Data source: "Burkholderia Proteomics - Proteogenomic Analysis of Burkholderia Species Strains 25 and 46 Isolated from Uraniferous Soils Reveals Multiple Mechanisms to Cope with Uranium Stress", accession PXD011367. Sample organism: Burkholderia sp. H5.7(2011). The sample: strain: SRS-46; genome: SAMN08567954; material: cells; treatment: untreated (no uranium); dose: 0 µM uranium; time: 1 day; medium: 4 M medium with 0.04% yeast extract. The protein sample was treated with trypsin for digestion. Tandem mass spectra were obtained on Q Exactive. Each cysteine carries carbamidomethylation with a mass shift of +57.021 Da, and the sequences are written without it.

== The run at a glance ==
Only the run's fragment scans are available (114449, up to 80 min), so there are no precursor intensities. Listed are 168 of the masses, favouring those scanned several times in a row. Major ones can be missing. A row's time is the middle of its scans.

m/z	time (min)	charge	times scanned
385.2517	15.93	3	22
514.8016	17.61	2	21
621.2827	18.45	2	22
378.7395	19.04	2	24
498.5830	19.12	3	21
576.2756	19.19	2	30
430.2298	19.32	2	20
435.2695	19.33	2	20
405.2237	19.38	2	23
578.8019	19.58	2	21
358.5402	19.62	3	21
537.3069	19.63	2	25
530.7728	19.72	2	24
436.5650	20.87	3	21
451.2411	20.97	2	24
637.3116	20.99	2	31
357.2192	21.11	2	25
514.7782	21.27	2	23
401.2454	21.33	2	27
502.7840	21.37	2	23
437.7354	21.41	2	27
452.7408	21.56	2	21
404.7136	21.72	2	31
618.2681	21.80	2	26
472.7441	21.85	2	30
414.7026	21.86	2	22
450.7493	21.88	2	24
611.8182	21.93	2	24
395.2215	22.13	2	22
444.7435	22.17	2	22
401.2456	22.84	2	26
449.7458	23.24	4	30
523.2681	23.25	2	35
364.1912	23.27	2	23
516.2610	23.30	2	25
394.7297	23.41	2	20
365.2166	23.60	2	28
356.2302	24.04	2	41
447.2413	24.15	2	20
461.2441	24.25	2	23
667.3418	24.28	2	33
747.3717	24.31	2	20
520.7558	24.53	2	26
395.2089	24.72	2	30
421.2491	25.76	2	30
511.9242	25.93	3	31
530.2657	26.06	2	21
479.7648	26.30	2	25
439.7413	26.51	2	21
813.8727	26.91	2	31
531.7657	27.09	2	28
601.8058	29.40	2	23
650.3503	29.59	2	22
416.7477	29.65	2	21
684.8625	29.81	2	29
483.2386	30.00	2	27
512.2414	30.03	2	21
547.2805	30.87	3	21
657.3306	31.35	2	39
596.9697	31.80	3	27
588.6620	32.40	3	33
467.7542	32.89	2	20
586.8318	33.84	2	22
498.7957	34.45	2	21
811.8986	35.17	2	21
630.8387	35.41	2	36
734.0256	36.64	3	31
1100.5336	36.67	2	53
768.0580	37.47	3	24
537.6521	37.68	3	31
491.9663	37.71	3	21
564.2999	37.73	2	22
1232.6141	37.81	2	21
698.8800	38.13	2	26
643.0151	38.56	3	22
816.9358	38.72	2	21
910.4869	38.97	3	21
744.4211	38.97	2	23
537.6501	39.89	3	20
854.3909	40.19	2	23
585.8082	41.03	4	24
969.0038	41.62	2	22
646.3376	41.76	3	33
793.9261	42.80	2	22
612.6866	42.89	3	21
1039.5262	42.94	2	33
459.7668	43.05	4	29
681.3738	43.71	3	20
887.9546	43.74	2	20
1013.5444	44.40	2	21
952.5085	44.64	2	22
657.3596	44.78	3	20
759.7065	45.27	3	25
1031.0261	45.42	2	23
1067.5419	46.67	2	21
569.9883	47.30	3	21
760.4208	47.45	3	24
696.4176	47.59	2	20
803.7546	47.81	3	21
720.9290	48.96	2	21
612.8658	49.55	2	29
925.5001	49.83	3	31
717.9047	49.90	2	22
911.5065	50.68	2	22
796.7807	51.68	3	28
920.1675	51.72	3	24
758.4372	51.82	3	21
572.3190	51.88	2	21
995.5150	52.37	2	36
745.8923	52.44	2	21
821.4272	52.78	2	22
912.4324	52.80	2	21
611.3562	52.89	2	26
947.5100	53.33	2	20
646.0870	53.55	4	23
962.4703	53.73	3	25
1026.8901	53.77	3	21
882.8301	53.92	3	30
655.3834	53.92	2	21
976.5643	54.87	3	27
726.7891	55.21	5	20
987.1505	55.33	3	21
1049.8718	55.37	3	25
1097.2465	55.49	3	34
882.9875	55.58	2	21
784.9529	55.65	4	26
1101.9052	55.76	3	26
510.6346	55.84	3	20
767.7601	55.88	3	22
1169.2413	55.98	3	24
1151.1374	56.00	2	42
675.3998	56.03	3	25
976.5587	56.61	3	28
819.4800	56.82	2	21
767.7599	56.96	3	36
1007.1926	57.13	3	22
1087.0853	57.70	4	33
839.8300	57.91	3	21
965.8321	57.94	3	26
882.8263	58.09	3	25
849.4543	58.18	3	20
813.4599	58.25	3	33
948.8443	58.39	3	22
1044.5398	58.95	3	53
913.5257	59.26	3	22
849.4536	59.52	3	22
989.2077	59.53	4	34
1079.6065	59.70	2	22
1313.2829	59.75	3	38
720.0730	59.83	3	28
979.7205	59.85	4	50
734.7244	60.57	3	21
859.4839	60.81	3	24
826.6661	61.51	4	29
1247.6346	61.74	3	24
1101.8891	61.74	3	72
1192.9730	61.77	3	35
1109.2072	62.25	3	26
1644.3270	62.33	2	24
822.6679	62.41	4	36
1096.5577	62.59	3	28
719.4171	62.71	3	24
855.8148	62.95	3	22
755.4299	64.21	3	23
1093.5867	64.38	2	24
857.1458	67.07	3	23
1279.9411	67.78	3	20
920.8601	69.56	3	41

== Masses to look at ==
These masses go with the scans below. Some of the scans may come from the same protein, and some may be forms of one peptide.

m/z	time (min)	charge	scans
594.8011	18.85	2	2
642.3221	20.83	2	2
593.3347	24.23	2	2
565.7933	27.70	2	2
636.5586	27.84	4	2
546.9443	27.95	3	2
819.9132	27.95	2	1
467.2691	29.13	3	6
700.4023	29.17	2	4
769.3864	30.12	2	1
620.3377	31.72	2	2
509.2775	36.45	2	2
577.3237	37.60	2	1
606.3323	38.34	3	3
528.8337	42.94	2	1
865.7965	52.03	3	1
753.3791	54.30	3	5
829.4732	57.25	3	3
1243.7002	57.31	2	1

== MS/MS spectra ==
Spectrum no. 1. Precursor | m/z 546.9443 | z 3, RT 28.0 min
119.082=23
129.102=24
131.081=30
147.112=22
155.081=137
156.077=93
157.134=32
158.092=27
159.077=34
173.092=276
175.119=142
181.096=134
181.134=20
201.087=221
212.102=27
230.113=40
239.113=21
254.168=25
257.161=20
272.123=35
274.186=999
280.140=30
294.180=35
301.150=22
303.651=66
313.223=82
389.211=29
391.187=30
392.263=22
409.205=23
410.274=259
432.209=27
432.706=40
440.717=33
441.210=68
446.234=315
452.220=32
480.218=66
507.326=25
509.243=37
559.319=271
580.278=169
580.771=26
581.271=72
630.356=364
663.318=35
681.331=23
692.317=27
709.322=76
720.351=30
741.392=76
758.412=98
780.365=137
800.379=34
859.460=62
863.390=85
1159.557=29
Annotation: 175.119 y1; 274.186 y2; 389.211 y3; 446.234 y4; 559.319 y5; 630.356 y6; 758.412 y7; 859.460 y8; 201.087 b2; 272.123 b3; 480.218 b5; 581.271 b6; 709.322 b7; 780.365 b8; 441.210 b9++; 158.092 y1-NH3; 257.161 y2-NH3; 741.392 y7-NH3; 863.390 b9-H2O; 432.209 b9-H2O++; 173.092 a2; 681.331 a7; 212.102 int. TQ-H2O; 230.113 int. TQ; 239.113 int. HT; 280.140 int. AAH; 301.150 int. TQA
Peptide candidates: {"AEAAHTQATQALGDVR": "99%"}

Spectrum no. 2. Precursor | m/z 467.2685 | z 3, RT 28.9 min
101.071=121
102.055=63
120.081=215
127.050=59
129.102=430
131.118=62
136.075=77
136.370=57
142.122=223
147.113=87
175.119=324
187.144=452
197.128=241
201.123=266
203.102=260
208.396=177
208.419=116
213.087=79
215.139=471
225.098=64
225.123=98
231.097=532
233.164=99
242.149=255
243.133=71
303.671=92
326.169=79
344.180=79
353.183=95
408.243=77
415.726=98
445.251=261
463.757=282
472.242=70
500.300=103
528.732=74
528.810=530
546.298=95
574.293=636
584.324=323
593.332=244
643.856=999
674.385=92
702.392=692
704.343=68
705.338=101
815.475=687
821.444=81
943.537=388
Annotation: 175.119 y1; 445.251 y4; 574.293 y5; 702.392 y6; 815.475 y7; 408.243 y7++; 943.537 y8; 528.810 y9++; 593.332 y10++; 643.856 y11++; 215.139 b2; 344.180 b3; 463.757 y8-NH3++; 584.324 y10-H2O++; 197.128 b2-H2O; 326.169 b3-H2O; 187.144 a2; 203.102 int. TE-CO; 213.087 int. TE-H2O; 225.123 int. EL-H2O; 231.097 int. TE; 242.149 int. LQ; 243.133 int. EL; 472.242 int. TELQ; 101.071 imm(Q); 102.055 imm(E)
Peptide candidates: {"ITELQLKEQAAR": "99%"}

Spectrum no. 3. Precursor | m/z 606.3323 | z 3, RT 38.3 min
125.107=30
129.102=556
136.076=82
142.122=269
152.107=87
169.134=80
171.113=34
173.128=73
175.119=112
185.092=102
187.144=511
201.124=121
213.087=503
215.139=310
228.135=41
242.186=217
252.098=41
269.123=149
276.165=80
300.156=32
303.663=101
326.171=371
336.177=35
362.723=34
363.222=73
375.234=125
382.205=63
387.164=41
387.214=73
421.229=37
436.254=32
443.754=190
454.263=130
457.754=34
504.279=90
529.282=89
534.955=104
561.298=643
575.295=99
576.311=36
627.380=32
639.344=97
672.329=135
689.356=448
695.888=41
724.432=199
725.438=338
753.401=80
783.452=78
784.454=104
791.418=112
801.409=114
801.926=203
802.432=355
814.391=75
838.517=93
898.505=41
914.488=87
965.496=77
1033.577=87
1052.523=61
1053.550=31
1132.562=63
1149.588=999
Annotation: 175.119 y1; 276.165 y2; 375.234 y3; 504.279 y4; 561.298 y5; 689.356 y6; 802.432 y7; 965.496 y8; 1052.523 y9; 1149.588 y10; 575.295 y10++; 639.344 y11++; 695.888 y12++; 753.401 y13++; 801.926 y14++; 534.955 y14+++; 215.139 b2; 672.329 y6-NH3; 336.177 y6-H2O++; 1132.562 y10-NH3; 187.144 a2; 173.128 int. VT-CO; 185.092 int. PS; 201.124 int. VT; 213.087 int. PD; 242.186 int. LK; 326.171 int. PDL; 454.263 int. PDLK; 136.076 imm(Y)
Peptide candidates: {"LTPDLKPSYLQGEVTR": "99%"}

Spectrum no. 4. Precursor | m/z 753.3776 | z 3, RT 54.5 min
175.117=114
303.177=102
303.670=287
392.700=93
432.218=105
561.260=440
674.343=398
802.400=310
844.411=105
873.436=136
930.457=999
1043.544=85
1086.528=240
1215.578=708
Annotation: 175.117 y1; 303.177 y2; 432.218 y3; 561.260 y4; 674.343 y5; 802.400 y6; 873.436 y7; 930.457 y8; 1043.544 y9; 844.411 b7; 1086.528 b9; 1215.578 b10; 392.700 y6-H2O++
Peptide candidates: {"STQIREELEEIGAQIEEQR": "99%"}

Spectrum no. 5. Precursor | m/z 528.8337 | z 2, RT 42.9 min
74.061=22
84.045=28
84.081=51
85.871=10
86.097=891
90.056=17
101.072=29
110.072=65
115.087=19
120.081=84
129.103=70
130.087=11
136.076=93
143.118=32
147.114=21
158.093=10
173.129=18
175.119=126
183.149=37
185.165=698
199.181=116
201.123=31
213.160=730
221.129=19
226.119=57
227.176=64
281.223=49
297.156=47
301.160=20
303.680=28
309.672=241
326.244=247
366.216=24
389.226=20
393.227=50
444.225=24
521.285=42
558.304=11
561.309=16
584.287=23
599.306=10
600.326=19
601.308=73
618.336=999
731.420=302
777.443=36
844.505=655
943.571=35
Annotation: 175.119 y1; 393.227 y3; 521.285 y4; 618.336 y5; 309.672 y5++; 731.420 y6; 366.216 y6++; 844.505 y7; 943.571 y8; 213.160 b2; 326.244 b3; 158.093 y1-NH3; 601.308 y5-NH3; 301.160 y5-NH3++; 185.165 a2; 199.181 int. IL-CO; 226.119 int. PQ; 227.176 int. IL; 297.156 int. PQA; 444.225 int. PQAF; 84.045 imm(Q-NH3); 86.097 imm(L/I); 101.072 imm(Q); 120.081 imm(F)
Peptide candidates: {"LVILPQAFR": "99%"}

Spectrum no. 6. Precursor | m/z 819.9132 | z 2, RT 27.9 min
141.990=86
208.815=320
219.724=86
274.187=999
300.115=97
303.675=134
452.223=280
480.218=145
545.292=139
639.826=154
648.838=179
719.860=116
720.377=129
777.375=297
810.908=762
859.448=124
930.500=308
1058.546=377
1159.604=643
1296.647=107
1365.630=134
The same neutral mass as scan 1, in a different charge state and at about the same time. Shared peaks include that scan's b5, y2 and y8.
Annotation: 274.187 y2; 859.448 y8; 930.500 y9; 1058.546 y10; 1159.604 y11; 1296.647 y12; 648.838 y12++; 719.860 y14++; 480.218 b5; 1365.630 b14; 639.826 y12-H2O++; 452.223 a5; 810.908 parent-H2O++
Peptide candidates: {"AEAAHTQATQALGDVR": "90%"}

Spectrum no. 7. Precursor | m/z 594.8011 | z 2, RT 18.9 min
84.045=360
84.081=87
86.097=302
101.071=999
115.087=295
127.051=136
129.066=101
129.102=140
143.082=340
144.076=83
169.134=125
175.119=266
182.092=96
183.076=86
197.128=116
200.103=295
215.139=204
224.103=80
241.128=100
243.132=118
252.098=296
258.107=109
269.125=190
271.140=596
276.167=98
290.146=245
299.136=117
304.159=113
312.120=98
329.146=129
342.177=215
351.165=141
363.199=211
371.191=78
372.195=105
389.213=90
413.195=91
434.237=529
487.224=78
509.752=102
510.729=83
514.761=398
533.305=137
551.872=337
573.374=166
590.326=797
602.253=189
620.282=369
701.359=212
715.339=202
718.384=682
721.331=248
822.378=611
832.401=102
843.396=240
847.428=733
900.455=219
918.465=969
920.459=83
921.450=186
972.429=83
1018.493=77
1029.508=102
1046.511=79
Annotation: 175.119 y1; 276.167 y2; 363.199 y3; 434.237 y4; 533.305 y5; 590.326 y6; 718.384 y7; 847.428 y8; 918.465 y9; 143.082 b2; 271.140 b3; 342.177 b4; 701.359 y7-NH3; 900.455 y9-H2O; 514.761 y10-H2O++; 115.087 a2; 200.103 int. AQ; 258.107 int. EQ; 329.146 int. QAE; 84.045 imm(E-H2O); 101.071 imm(Q)
Peptide candidates: {"AAQAEQGVASTR": "99%"}

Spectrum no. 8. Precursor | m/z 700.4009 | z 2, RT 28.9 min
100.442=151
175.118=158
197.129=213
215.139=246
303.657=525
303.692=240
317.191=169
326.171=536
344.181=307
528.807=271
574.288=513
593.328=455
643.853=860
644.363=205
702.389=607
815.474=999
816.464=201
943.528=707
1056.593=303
Same neutral mass as scan 2, at another charge and at about the same time. Shared peaks include scan 2's y1, y5, y6, y7, y8, y9++, y10++ and y11++.
Annotation: 175.118 y1; 317.191 y3; 574.288 y5; 702.389 y6; 815.474 y7; 943.528 y8; 528.807 y9++; 593.328 y10++; 643.853 y11++; 215.139 b2; 344.181 b3; 197.129 b2-H2O; 326.171 b3-H2O
Peptide candidates: {"ITELQLKEQAAR": "99%"}

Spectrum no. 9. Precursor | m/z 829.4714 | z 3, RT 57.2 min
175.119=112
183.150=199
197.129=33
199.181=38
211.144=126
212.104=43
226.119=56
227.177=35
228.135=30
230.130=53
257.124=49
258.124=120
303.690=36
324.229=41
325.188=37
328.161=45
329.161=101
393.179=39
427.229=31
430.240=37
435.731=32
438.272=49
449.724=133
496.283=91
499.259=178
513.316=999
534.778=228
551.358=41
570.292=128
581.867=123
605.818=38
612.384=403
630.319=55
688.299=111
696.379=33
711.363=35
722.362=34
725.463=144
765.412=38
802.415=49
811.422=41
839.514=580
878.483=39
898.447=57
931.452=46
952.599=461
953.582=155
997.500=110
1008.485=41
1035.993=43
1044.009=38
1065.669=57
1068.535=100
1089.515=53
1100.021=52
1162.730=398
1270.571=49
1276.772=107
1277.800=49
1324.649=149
Annotation: 175.119 y1; 513.316 y4; 612.384 y5; 725.463 y6; 839.514 y7; 952.599 y8; 1065.669 y9; 1162.730 y10; 581.867 y10++; 1276.772 y11; 258.124 b2; 329.161 b3; 688.299 b7; 898.447 b9; 997.500 b10; 1068.535 b11; 1324.649 b14; 496.283 y4-NH3; 230.130 a2; 183.150 int. PL-CO; 197.129 int. VP; 199.181 int. LL-CO; 211.144 int. PL; 212.104 int. NP; 226.119 int. PQ; 227.177 int. LL; 228.135 int. LN; 257.124 int. AAN; 324.229 int. PLL; 325.188 int. NPL; 328.161 int. AAAN; 438.272 int. NPLL; 551.358 int. PLLNL
Peptide candidates: {"WAASGTNPLVAAANPLLNLVPQIR": "99%"}

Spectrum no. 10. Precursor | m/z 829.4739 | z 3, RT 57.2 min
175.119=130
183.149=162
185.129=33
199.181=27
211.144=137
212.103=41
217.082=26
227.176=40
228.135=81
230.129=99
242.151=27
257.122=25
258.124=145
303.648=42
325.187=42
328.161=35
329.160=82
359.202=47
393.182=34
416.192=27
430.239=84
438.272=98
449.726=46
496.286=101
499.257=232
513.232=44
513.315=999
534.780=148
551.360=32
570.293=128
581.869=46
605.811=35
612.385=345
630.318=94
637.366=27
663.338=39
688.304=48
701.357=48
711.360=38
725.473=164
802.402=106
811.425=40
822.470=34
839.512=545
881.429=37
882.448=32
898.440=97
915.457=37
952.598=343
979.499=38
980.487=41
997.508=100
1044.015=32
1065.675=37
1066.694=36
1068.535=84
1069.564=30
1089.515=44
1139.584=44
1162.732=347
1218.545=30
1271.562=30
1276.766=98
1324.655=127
Same precursor as scan 9 and at about the same time. The peaks in common include that scan's y5, y6, y7, y8, y9, y10, y10++ and y11.
Annotation: 175.119 y1; 513.315 y4; 612.385 y5; 725.473 y6; 839.512 y7; 952.598 y8; 1065.675 y9; 1162.732 y10; 581.869 y10++; 1276.766 y11; 258.124 b2; 329.160 b3; 416.192 b4; 688.304 b7; 898.440 b9; 997.508 b10; 1068.535 b11; 1139.584 b12; 1324.655 b14; 496.286 y4-NH3; 979.499 b10-H2O; 980.487 b10-NH3; 230.129 a2; 183.149 int. PL-CO; 199.181 int. LL-CO; 211.144 int. PL; 212.103 int. NP; 227.176 int. LL; 228.135 int. LN; 242.151 int. QI; 257.122 int. AAN; 325.187 int. NPL; 328.161 int. AAAN; 438.272 int. NPLL
Peptide candidates: {"WAASGTNPLVAAANPLLNLVPQIR": "99%"}

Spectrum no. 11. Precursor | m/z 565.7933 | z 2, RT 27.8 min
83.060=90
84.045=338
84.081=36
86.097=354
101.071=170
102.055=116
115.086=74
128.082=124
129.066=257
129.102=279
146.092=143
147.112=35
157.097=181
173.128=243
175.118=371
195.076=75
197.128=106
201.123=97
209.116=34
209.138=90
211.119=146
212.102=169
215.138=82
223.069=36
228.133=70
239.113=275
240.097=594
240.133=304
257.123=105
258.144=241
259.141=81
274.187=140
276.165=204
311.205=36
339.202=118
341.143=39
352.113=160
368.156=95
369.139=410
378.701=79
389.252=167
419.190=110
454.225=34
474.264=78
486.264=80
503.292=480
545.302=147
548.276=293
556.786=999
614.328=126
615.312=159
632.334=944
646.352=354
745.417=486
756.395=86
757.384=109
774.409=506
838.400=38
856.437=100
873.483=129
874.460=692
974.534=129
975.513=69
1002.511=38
Annotation: 175.118 y1; 276.165 y2; 389.252 y3; 503.292 y4; 632.334 y5; 745.417 y6; 874.460 y7; 1002.511 y8; 257.123 b2; 259.141 y2-NH3; 486.264 y4-NH3; 614.328 y5-H2O; 615.312 y5-NH3; 239.113 b2-H2O; 240.097 b2-NH3; 368.156 b3-H2O; 369.139 b3-NH3; 101.071 a1; 556.786 parent-H2O++; 197.128 int. LT-H2O; 215.138 int. LT; 228.133 int. NL; 84.045 imm(E-H2O); 86.097 imm(L/I); 102.055 imm(E)
Peptide candidates: {"QQEIENLTR": "99%"}

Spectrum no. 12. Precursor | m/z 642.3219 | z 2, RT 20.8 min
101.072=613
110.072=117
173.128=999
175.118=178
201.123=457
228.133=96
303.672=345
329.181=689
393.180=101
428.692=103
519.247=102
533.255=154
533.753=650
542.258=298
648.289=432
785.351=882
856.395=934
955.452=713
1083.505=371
Annotation: 175.118 y1; 519.247 y4; 648.289 y5; 785.351 y6; 393.180 y6++; 856.395 y7; 428.692 y7++; 955.452 y8; 1083.505 y9; 542.258 y9++; 201.123 b2; 329.181 b3; 533.255 y9-H2O++; 533.753 y9-NH3++; 173.128 a2; 228.133 int. QV; 101.072 imm(Q); 110.072 imm(H)
Peptide candidates: {"SIQVAHEQSER": "99%"}

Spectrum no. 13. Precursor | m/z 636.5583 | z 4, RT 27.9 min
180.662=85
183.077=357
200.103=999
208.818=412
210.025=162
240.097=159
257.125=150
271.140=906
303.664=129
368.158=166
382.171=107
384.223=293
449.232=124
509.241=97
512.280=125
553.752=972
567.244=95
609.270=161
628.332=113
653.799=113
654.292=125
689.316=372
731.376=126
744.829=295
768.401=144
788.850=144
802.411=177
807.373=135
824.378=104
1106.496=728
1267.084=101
Annotation: no ion series assigned
Peptide candidates: unknown

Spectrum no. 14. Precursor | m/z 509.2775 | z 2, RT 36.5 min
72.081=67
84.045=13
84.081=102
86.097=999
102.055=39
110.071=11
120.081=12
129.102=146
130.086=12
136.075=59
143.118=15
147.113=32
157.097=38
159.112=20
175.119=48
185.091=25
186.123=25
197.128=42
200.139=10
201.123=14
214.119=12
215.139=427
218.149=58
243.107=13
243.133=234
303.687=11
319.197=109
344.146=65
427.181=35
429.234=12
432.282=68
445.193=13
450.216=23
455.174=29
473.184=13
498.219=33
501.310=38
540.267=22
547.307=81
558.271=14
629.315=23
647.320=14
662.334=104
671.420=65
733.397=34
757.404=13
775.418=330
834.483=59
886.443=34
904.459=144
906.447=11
Annotation: 147.113 y1; 218.149 y2; 319.197 y3; 432.282 y4; 547.307 y5; 662.334 y6; 775.418 y7; 904.459 y8; 243.133 b2; 129.102 y1-H2O; 130.086 y1-NH3; 200.139 y2-H2O; 201.123 y2-NH3; 757.404 y7-H2O; 886.443 y8-H2O; 215.139 a2; 344.146 int. LDD; 445.193 int. DDLT; 473.184 int. ELDD; 84.045 imm(E-H2O); 84.081 imm(K-NH3); 86.097 imm(L/I); 102.055 imm(E)
Peptide candidates: {"LELDDLTAK": "50%", "IELDDLTAK": "50%"}
Leucine and isoleucine cannot be told apart here.

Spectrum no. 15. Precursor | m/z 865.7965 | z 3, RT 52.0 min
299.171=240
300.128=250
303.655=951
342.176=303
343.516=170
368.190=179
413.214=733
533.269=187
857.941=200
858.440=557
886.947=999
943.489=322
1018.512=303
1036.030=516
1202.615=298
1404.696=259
Annotation: 533.269 y5; 1018.512 y9; 1202.615 y11; 1404.696 y13; 857.941 y16++; 342.176 b3; 413.214 b4; 299.171 int. NAI; 300.128 int. NNA; 368.190 int. GPVN
Peptide candidates: {"LNNAINALGPVNMAALDELKAASER": "90%"}

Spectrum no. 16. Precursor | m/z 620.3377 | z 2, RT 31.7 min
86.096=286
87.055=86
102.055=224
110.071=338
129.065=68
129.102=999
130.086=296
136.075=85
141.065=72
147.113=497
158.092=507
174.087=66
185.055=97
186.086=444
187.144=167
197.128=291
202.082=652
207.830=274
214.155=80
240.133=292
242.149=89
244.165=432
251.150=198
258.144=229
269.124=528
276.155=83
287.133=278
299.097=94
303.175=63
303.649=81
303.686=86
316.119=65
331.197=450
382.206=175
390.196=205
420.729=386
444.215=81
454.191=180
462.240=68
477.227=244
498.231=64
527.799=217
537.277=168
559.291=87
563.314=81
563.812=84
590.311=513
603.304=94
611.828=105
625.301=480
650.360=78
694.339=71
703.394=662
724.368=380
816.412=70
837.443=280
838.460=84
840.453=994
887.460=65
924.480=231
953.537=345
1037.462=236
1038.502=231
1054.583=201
Annotation: 147.113 y1; 276.155 y2; 390.196 y4; 477.227 y5; 590.311 y6; 703.394 y7; 840.453 y8; 420.729 y8++; 953.537 y9; 1054.583 y10; 527.799 y10++; 563.314 y11++; 186.086 b2; 287.133 b3; 537.277 b5; 650.360 b6; 129.102 y1-H2O; 130.086 y1-NH3; 258.144 y2-H2O; 269.124 b3-H2O; 382.206 b4-H2O; 87.055 a1; 158.092 a2; 611.828 parent-NH3++; 202.082 int. SGG; 251.150 int. IH; 86.096 imm(L/I); 102.055 imm(E); 110.071 imm(H); 563.812 y11++ 13C
Peptide candidates: {"NATIHLLSGGEK": "99%"}

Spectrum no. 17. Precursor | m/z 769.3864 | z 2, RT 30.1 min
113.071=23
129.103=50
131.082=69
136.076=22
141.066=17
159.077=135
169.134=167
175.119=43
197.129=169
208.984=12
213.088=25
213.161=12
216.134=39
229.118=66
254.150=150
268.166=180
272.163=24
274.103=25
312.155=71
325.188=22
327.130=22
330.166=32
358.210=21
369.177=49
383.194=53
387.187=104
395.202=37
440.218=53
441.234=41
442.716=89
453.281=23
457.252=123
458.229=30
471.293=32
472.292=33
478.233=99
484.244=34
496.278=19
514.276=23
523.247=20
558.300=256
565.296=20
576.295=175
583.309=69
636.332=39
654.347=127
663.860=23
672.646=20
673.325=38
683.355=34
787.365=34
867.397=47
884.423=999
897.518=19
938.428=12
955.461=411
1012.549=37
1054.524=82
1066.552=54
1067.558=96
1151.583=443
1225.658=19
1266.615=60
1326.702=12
Annotation: 175.119 y1; 457.252 y4; 558.300 y5; 673.325 y6; 787.365 y7; 884.423 y8; 442.716 y8++; 955.461 y9; 478.233 y9++; 1054.524 y10; 1151.583 y11; 576.295 y11++; 1266.615 y12; 159.077 b2; 272.163 b3; 387.187 b4; 484.244 b5; 583.309 b6; 654.347 b7; 867.397 y8-NH3; 938.428 y9-NH3; 141.066 b2-H2O; 254.150 b3-H2O; 369.177 b4-H2O; 565.296 b6-H2O; 636.332 b7-H2O; 131.082 a2; 169.134 int. PV-CO; 197.129 int. PV; 213.088 int. DP; 229.118 int. LD; 268.166 int. PVA; 312.155 int. DPV; 327.130 int. PND; 330.166 int. TLD; 383.194 int. DPVA
Peptide candidates: {"GTLDPVAPNDTPANR": "99%"}

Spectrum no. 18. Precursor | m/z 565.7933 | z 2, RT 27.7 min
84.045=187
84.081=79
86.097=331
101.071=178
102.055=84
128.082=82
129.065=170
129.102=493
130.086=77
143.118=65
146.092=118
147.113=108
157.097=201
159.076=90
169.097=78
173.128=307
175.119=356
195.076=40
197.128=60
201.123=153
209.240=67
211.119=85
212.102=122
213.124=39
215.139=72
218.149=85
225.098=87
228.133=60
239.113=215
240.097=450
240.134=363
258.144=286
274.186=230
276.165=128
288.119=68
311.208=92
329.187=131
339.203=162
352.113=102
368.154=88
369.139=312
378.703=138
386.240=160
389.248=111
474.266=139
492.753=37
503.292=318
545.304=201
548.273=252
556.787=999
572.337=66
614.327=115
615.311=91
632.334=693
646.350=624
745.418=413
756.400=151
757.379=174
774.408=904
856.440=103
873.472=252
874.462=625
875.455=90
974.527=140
The same precursor as scan 11 and at about the same time. Shared peaks include that scan's y1, y2, y3, y4, y5, y6 and y7.
Annotation: 175.119 y1; 276.165 y2; 389.248 y3; 503.292 y4; 632.334 y5; 745.418 y6; 874.462 y7; 614.327 y5-H2O; 615.311 y5-NH3; 492.753 y8-H2O++; 239.113 b2-H2O; 240.097 b2-NH3; 368.154 b3-H2O; 369.139 b3-NH3; 101.071 a1; 556.787 parent-H2O++; 197.128 int. LT-H2O; 215.139 int. LT; 228.133 int. NL; 84.045 imm(E-H2O); 86.097 imm(L/I); 102.055 imm(E)
Peptide candidates: {"QQEIENLTR": "99%"}

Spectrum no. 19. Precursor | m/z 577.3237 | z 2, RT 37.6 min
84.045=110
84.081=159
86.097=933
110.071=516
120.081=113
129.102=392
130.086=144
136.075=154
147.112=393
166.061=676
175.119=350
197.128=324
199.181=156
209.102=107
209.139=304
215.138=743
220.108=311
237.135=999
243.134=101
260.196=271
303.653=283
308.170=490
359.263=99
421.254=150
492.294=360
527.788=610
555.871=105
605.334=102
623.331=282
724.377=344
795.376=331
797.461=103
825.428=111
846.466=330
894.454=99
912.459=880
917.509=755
Annotation: 147.112 y1; 260.196 y2; 359.263 y3; 605.334 y5; 846.466 y7; 917.509 y8; 527.788 y9++; 237.135 b2; 308.170 b3; 421.254 b4; 795.376 b7; 894.454 b8; 129.102 y1-H2O; 130.086 y1-NH3; 209.139 a2; 209.102 int. HA; 84.045 imm(Q-NH3); 84.081 imm(K-NH3); 86.097 imm(L/I); 110.071 imm(H)
Peptide candidates: {"VHALQMDVLK": "99%"}
Looks chimeric with: EISTTMAFVR (2+), giving 175.119 y1; 243.134 b2; 492.294 y4; 623.331 y5; 724.377 y6; 825.428 y7; 912.459 y8

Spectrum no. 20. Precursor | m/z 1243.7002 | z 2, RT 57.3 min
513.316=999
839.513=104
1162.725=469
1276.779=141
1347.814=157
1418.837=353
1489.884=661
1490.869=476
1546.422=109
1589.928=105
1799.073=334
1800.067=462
The same neutral mass as scan 9, at another charge and at about the same time. The peaks in common include that scan's y4, y7, y10 and y11.
Annotation: 513.316 y4; 839.513 y7; 1162.725 y10; 1276.779 y11; 1347.814 y12; 1418.837 y13; 1489.884 y14; 1799.073 y17; 1800.067 y17 13C
Peptide candidates: {"WAASGTNPLVAAANPLLNLVPQIR": "90%"}

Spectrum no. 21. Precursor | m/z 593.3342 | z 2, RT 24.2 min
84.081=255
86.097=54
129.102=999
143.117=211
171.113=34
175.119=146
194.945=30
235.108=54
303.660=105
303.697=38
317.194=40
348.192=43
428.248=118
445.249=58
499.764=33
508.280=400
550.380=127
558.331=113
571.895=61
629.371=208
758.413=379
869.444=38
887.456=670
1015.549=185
Annotation: 175.119 y1; 317.194 y3; 445.249 y4; 558.331 y5; 629.371 y6; 758.413 y7; 887.456 y8; 1015.549 y9; 508.280 y9++; 171.113 b2; 428.248 b4; 869.444 y8-H2O; 499.764 y9-NH3++; 143.117 a2; 84.081 imm(K-NH3); 86.097 imm(L/I)
Peptide candidates: {"AVKEEALQAAR": "99%"}

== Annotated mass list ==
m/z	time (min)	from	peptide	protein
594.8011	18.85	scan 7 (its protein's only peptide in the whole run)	AAQAEQGVASTR	trmD (rests on one peptide)
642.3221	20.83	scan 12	SIQVAHEQSER	Chromosome partition protein Smc (A0AAE8NAQ1)
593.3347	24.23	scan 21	AVKEEALQAAR	Chromosome partition protein Smc (A0AAE8NAQ1)
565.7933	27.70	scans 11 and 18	QQEIENLTR	Chromosome partition protein Smc (A0AAE8NAQ1)
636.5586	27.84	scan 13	no label	-
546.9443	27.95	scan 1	AEAAHTQATQALGDVR	Chromosome partition protein Smc (A0AAE8NAQ1)
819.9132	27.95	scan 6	AEAAHTQATQALGDVR	Chromosome partition protein Smc (A0AAE8NAQ1)
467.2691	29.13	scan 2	ITELQLKEQAAR	Chromosome partition protein Smc (A0AAE8NAQ1)
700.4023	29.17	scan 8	ITELQLKEQAAR	Chromosome partition protein Smc (A0AAE8NAQ1)
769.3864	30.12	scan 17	GTLDPVAPNDTPANR	OmpA-like domain-containing protein (A0A0J5XDV8)
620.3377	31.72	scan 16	NATIHLLSGGEK	Chromosome partition protein Smc (A0AAE8NAQ1)
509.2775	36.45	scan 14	LELDDLTAK (I or L uncertain)	Chromosome partition protein Smc (A0AAE8NAQ1)
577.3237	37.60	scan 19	VHALQMDVLK	Chromosome partition protein Smc (A0AAE8NAQ1)
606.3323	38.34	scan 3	LTPDLKPSYLQGEVTR	Chromosome partition protein Smc (A0AAE8NAQ1)
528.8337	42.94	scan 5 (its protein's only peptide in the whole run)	LVILPQAFR	Glutamate/aspartate import permease protein GltK (A0A2S8J2V3) (rests on one peptide)
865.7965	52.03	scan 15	LNNAINALGPVNMAALDELKAASER	Chromosome partition protein Smc (A0AAE8NAQ1)
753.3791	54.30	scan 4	STQIREELEEIGAQIEEQR	Chromosome partition protein Smc (A0AAE8NAQ1)
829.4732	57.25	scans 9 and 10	WAASGTNPLVAAANPLLNLVPQIR	OmpA-like domain-containing protein (A0A0J5XDV8)
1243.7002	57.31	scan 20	WAASGTNPLVAAANPLLNLVPQIR	OmpA-like domain-containing protein (A0A0J5XDV8)

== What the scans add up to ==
- Scans 1, 2, 3, 4, 6, 8, 11, 12, 14, 15, 16, 18, 19 and 21: 11 peptides of Chromosome partition protein Smc (smc_1, A0AAE8NAQ1, Burkholderia cepacia). These scans cover residues 663-671, 690-705, 715-724, 736-754, 826-836, 868-887, 909-920, 944-984 and 1066-1077 of its 1170 residues.
- Scans 9, 10, 17 and 20: 2 peptides of OmpA-like domain-containing protein (VL15_07380, A0A0J5XDV8, Burkholderia cepacia). These scans cover residues 47-70 and 402-416 of its 442 residues.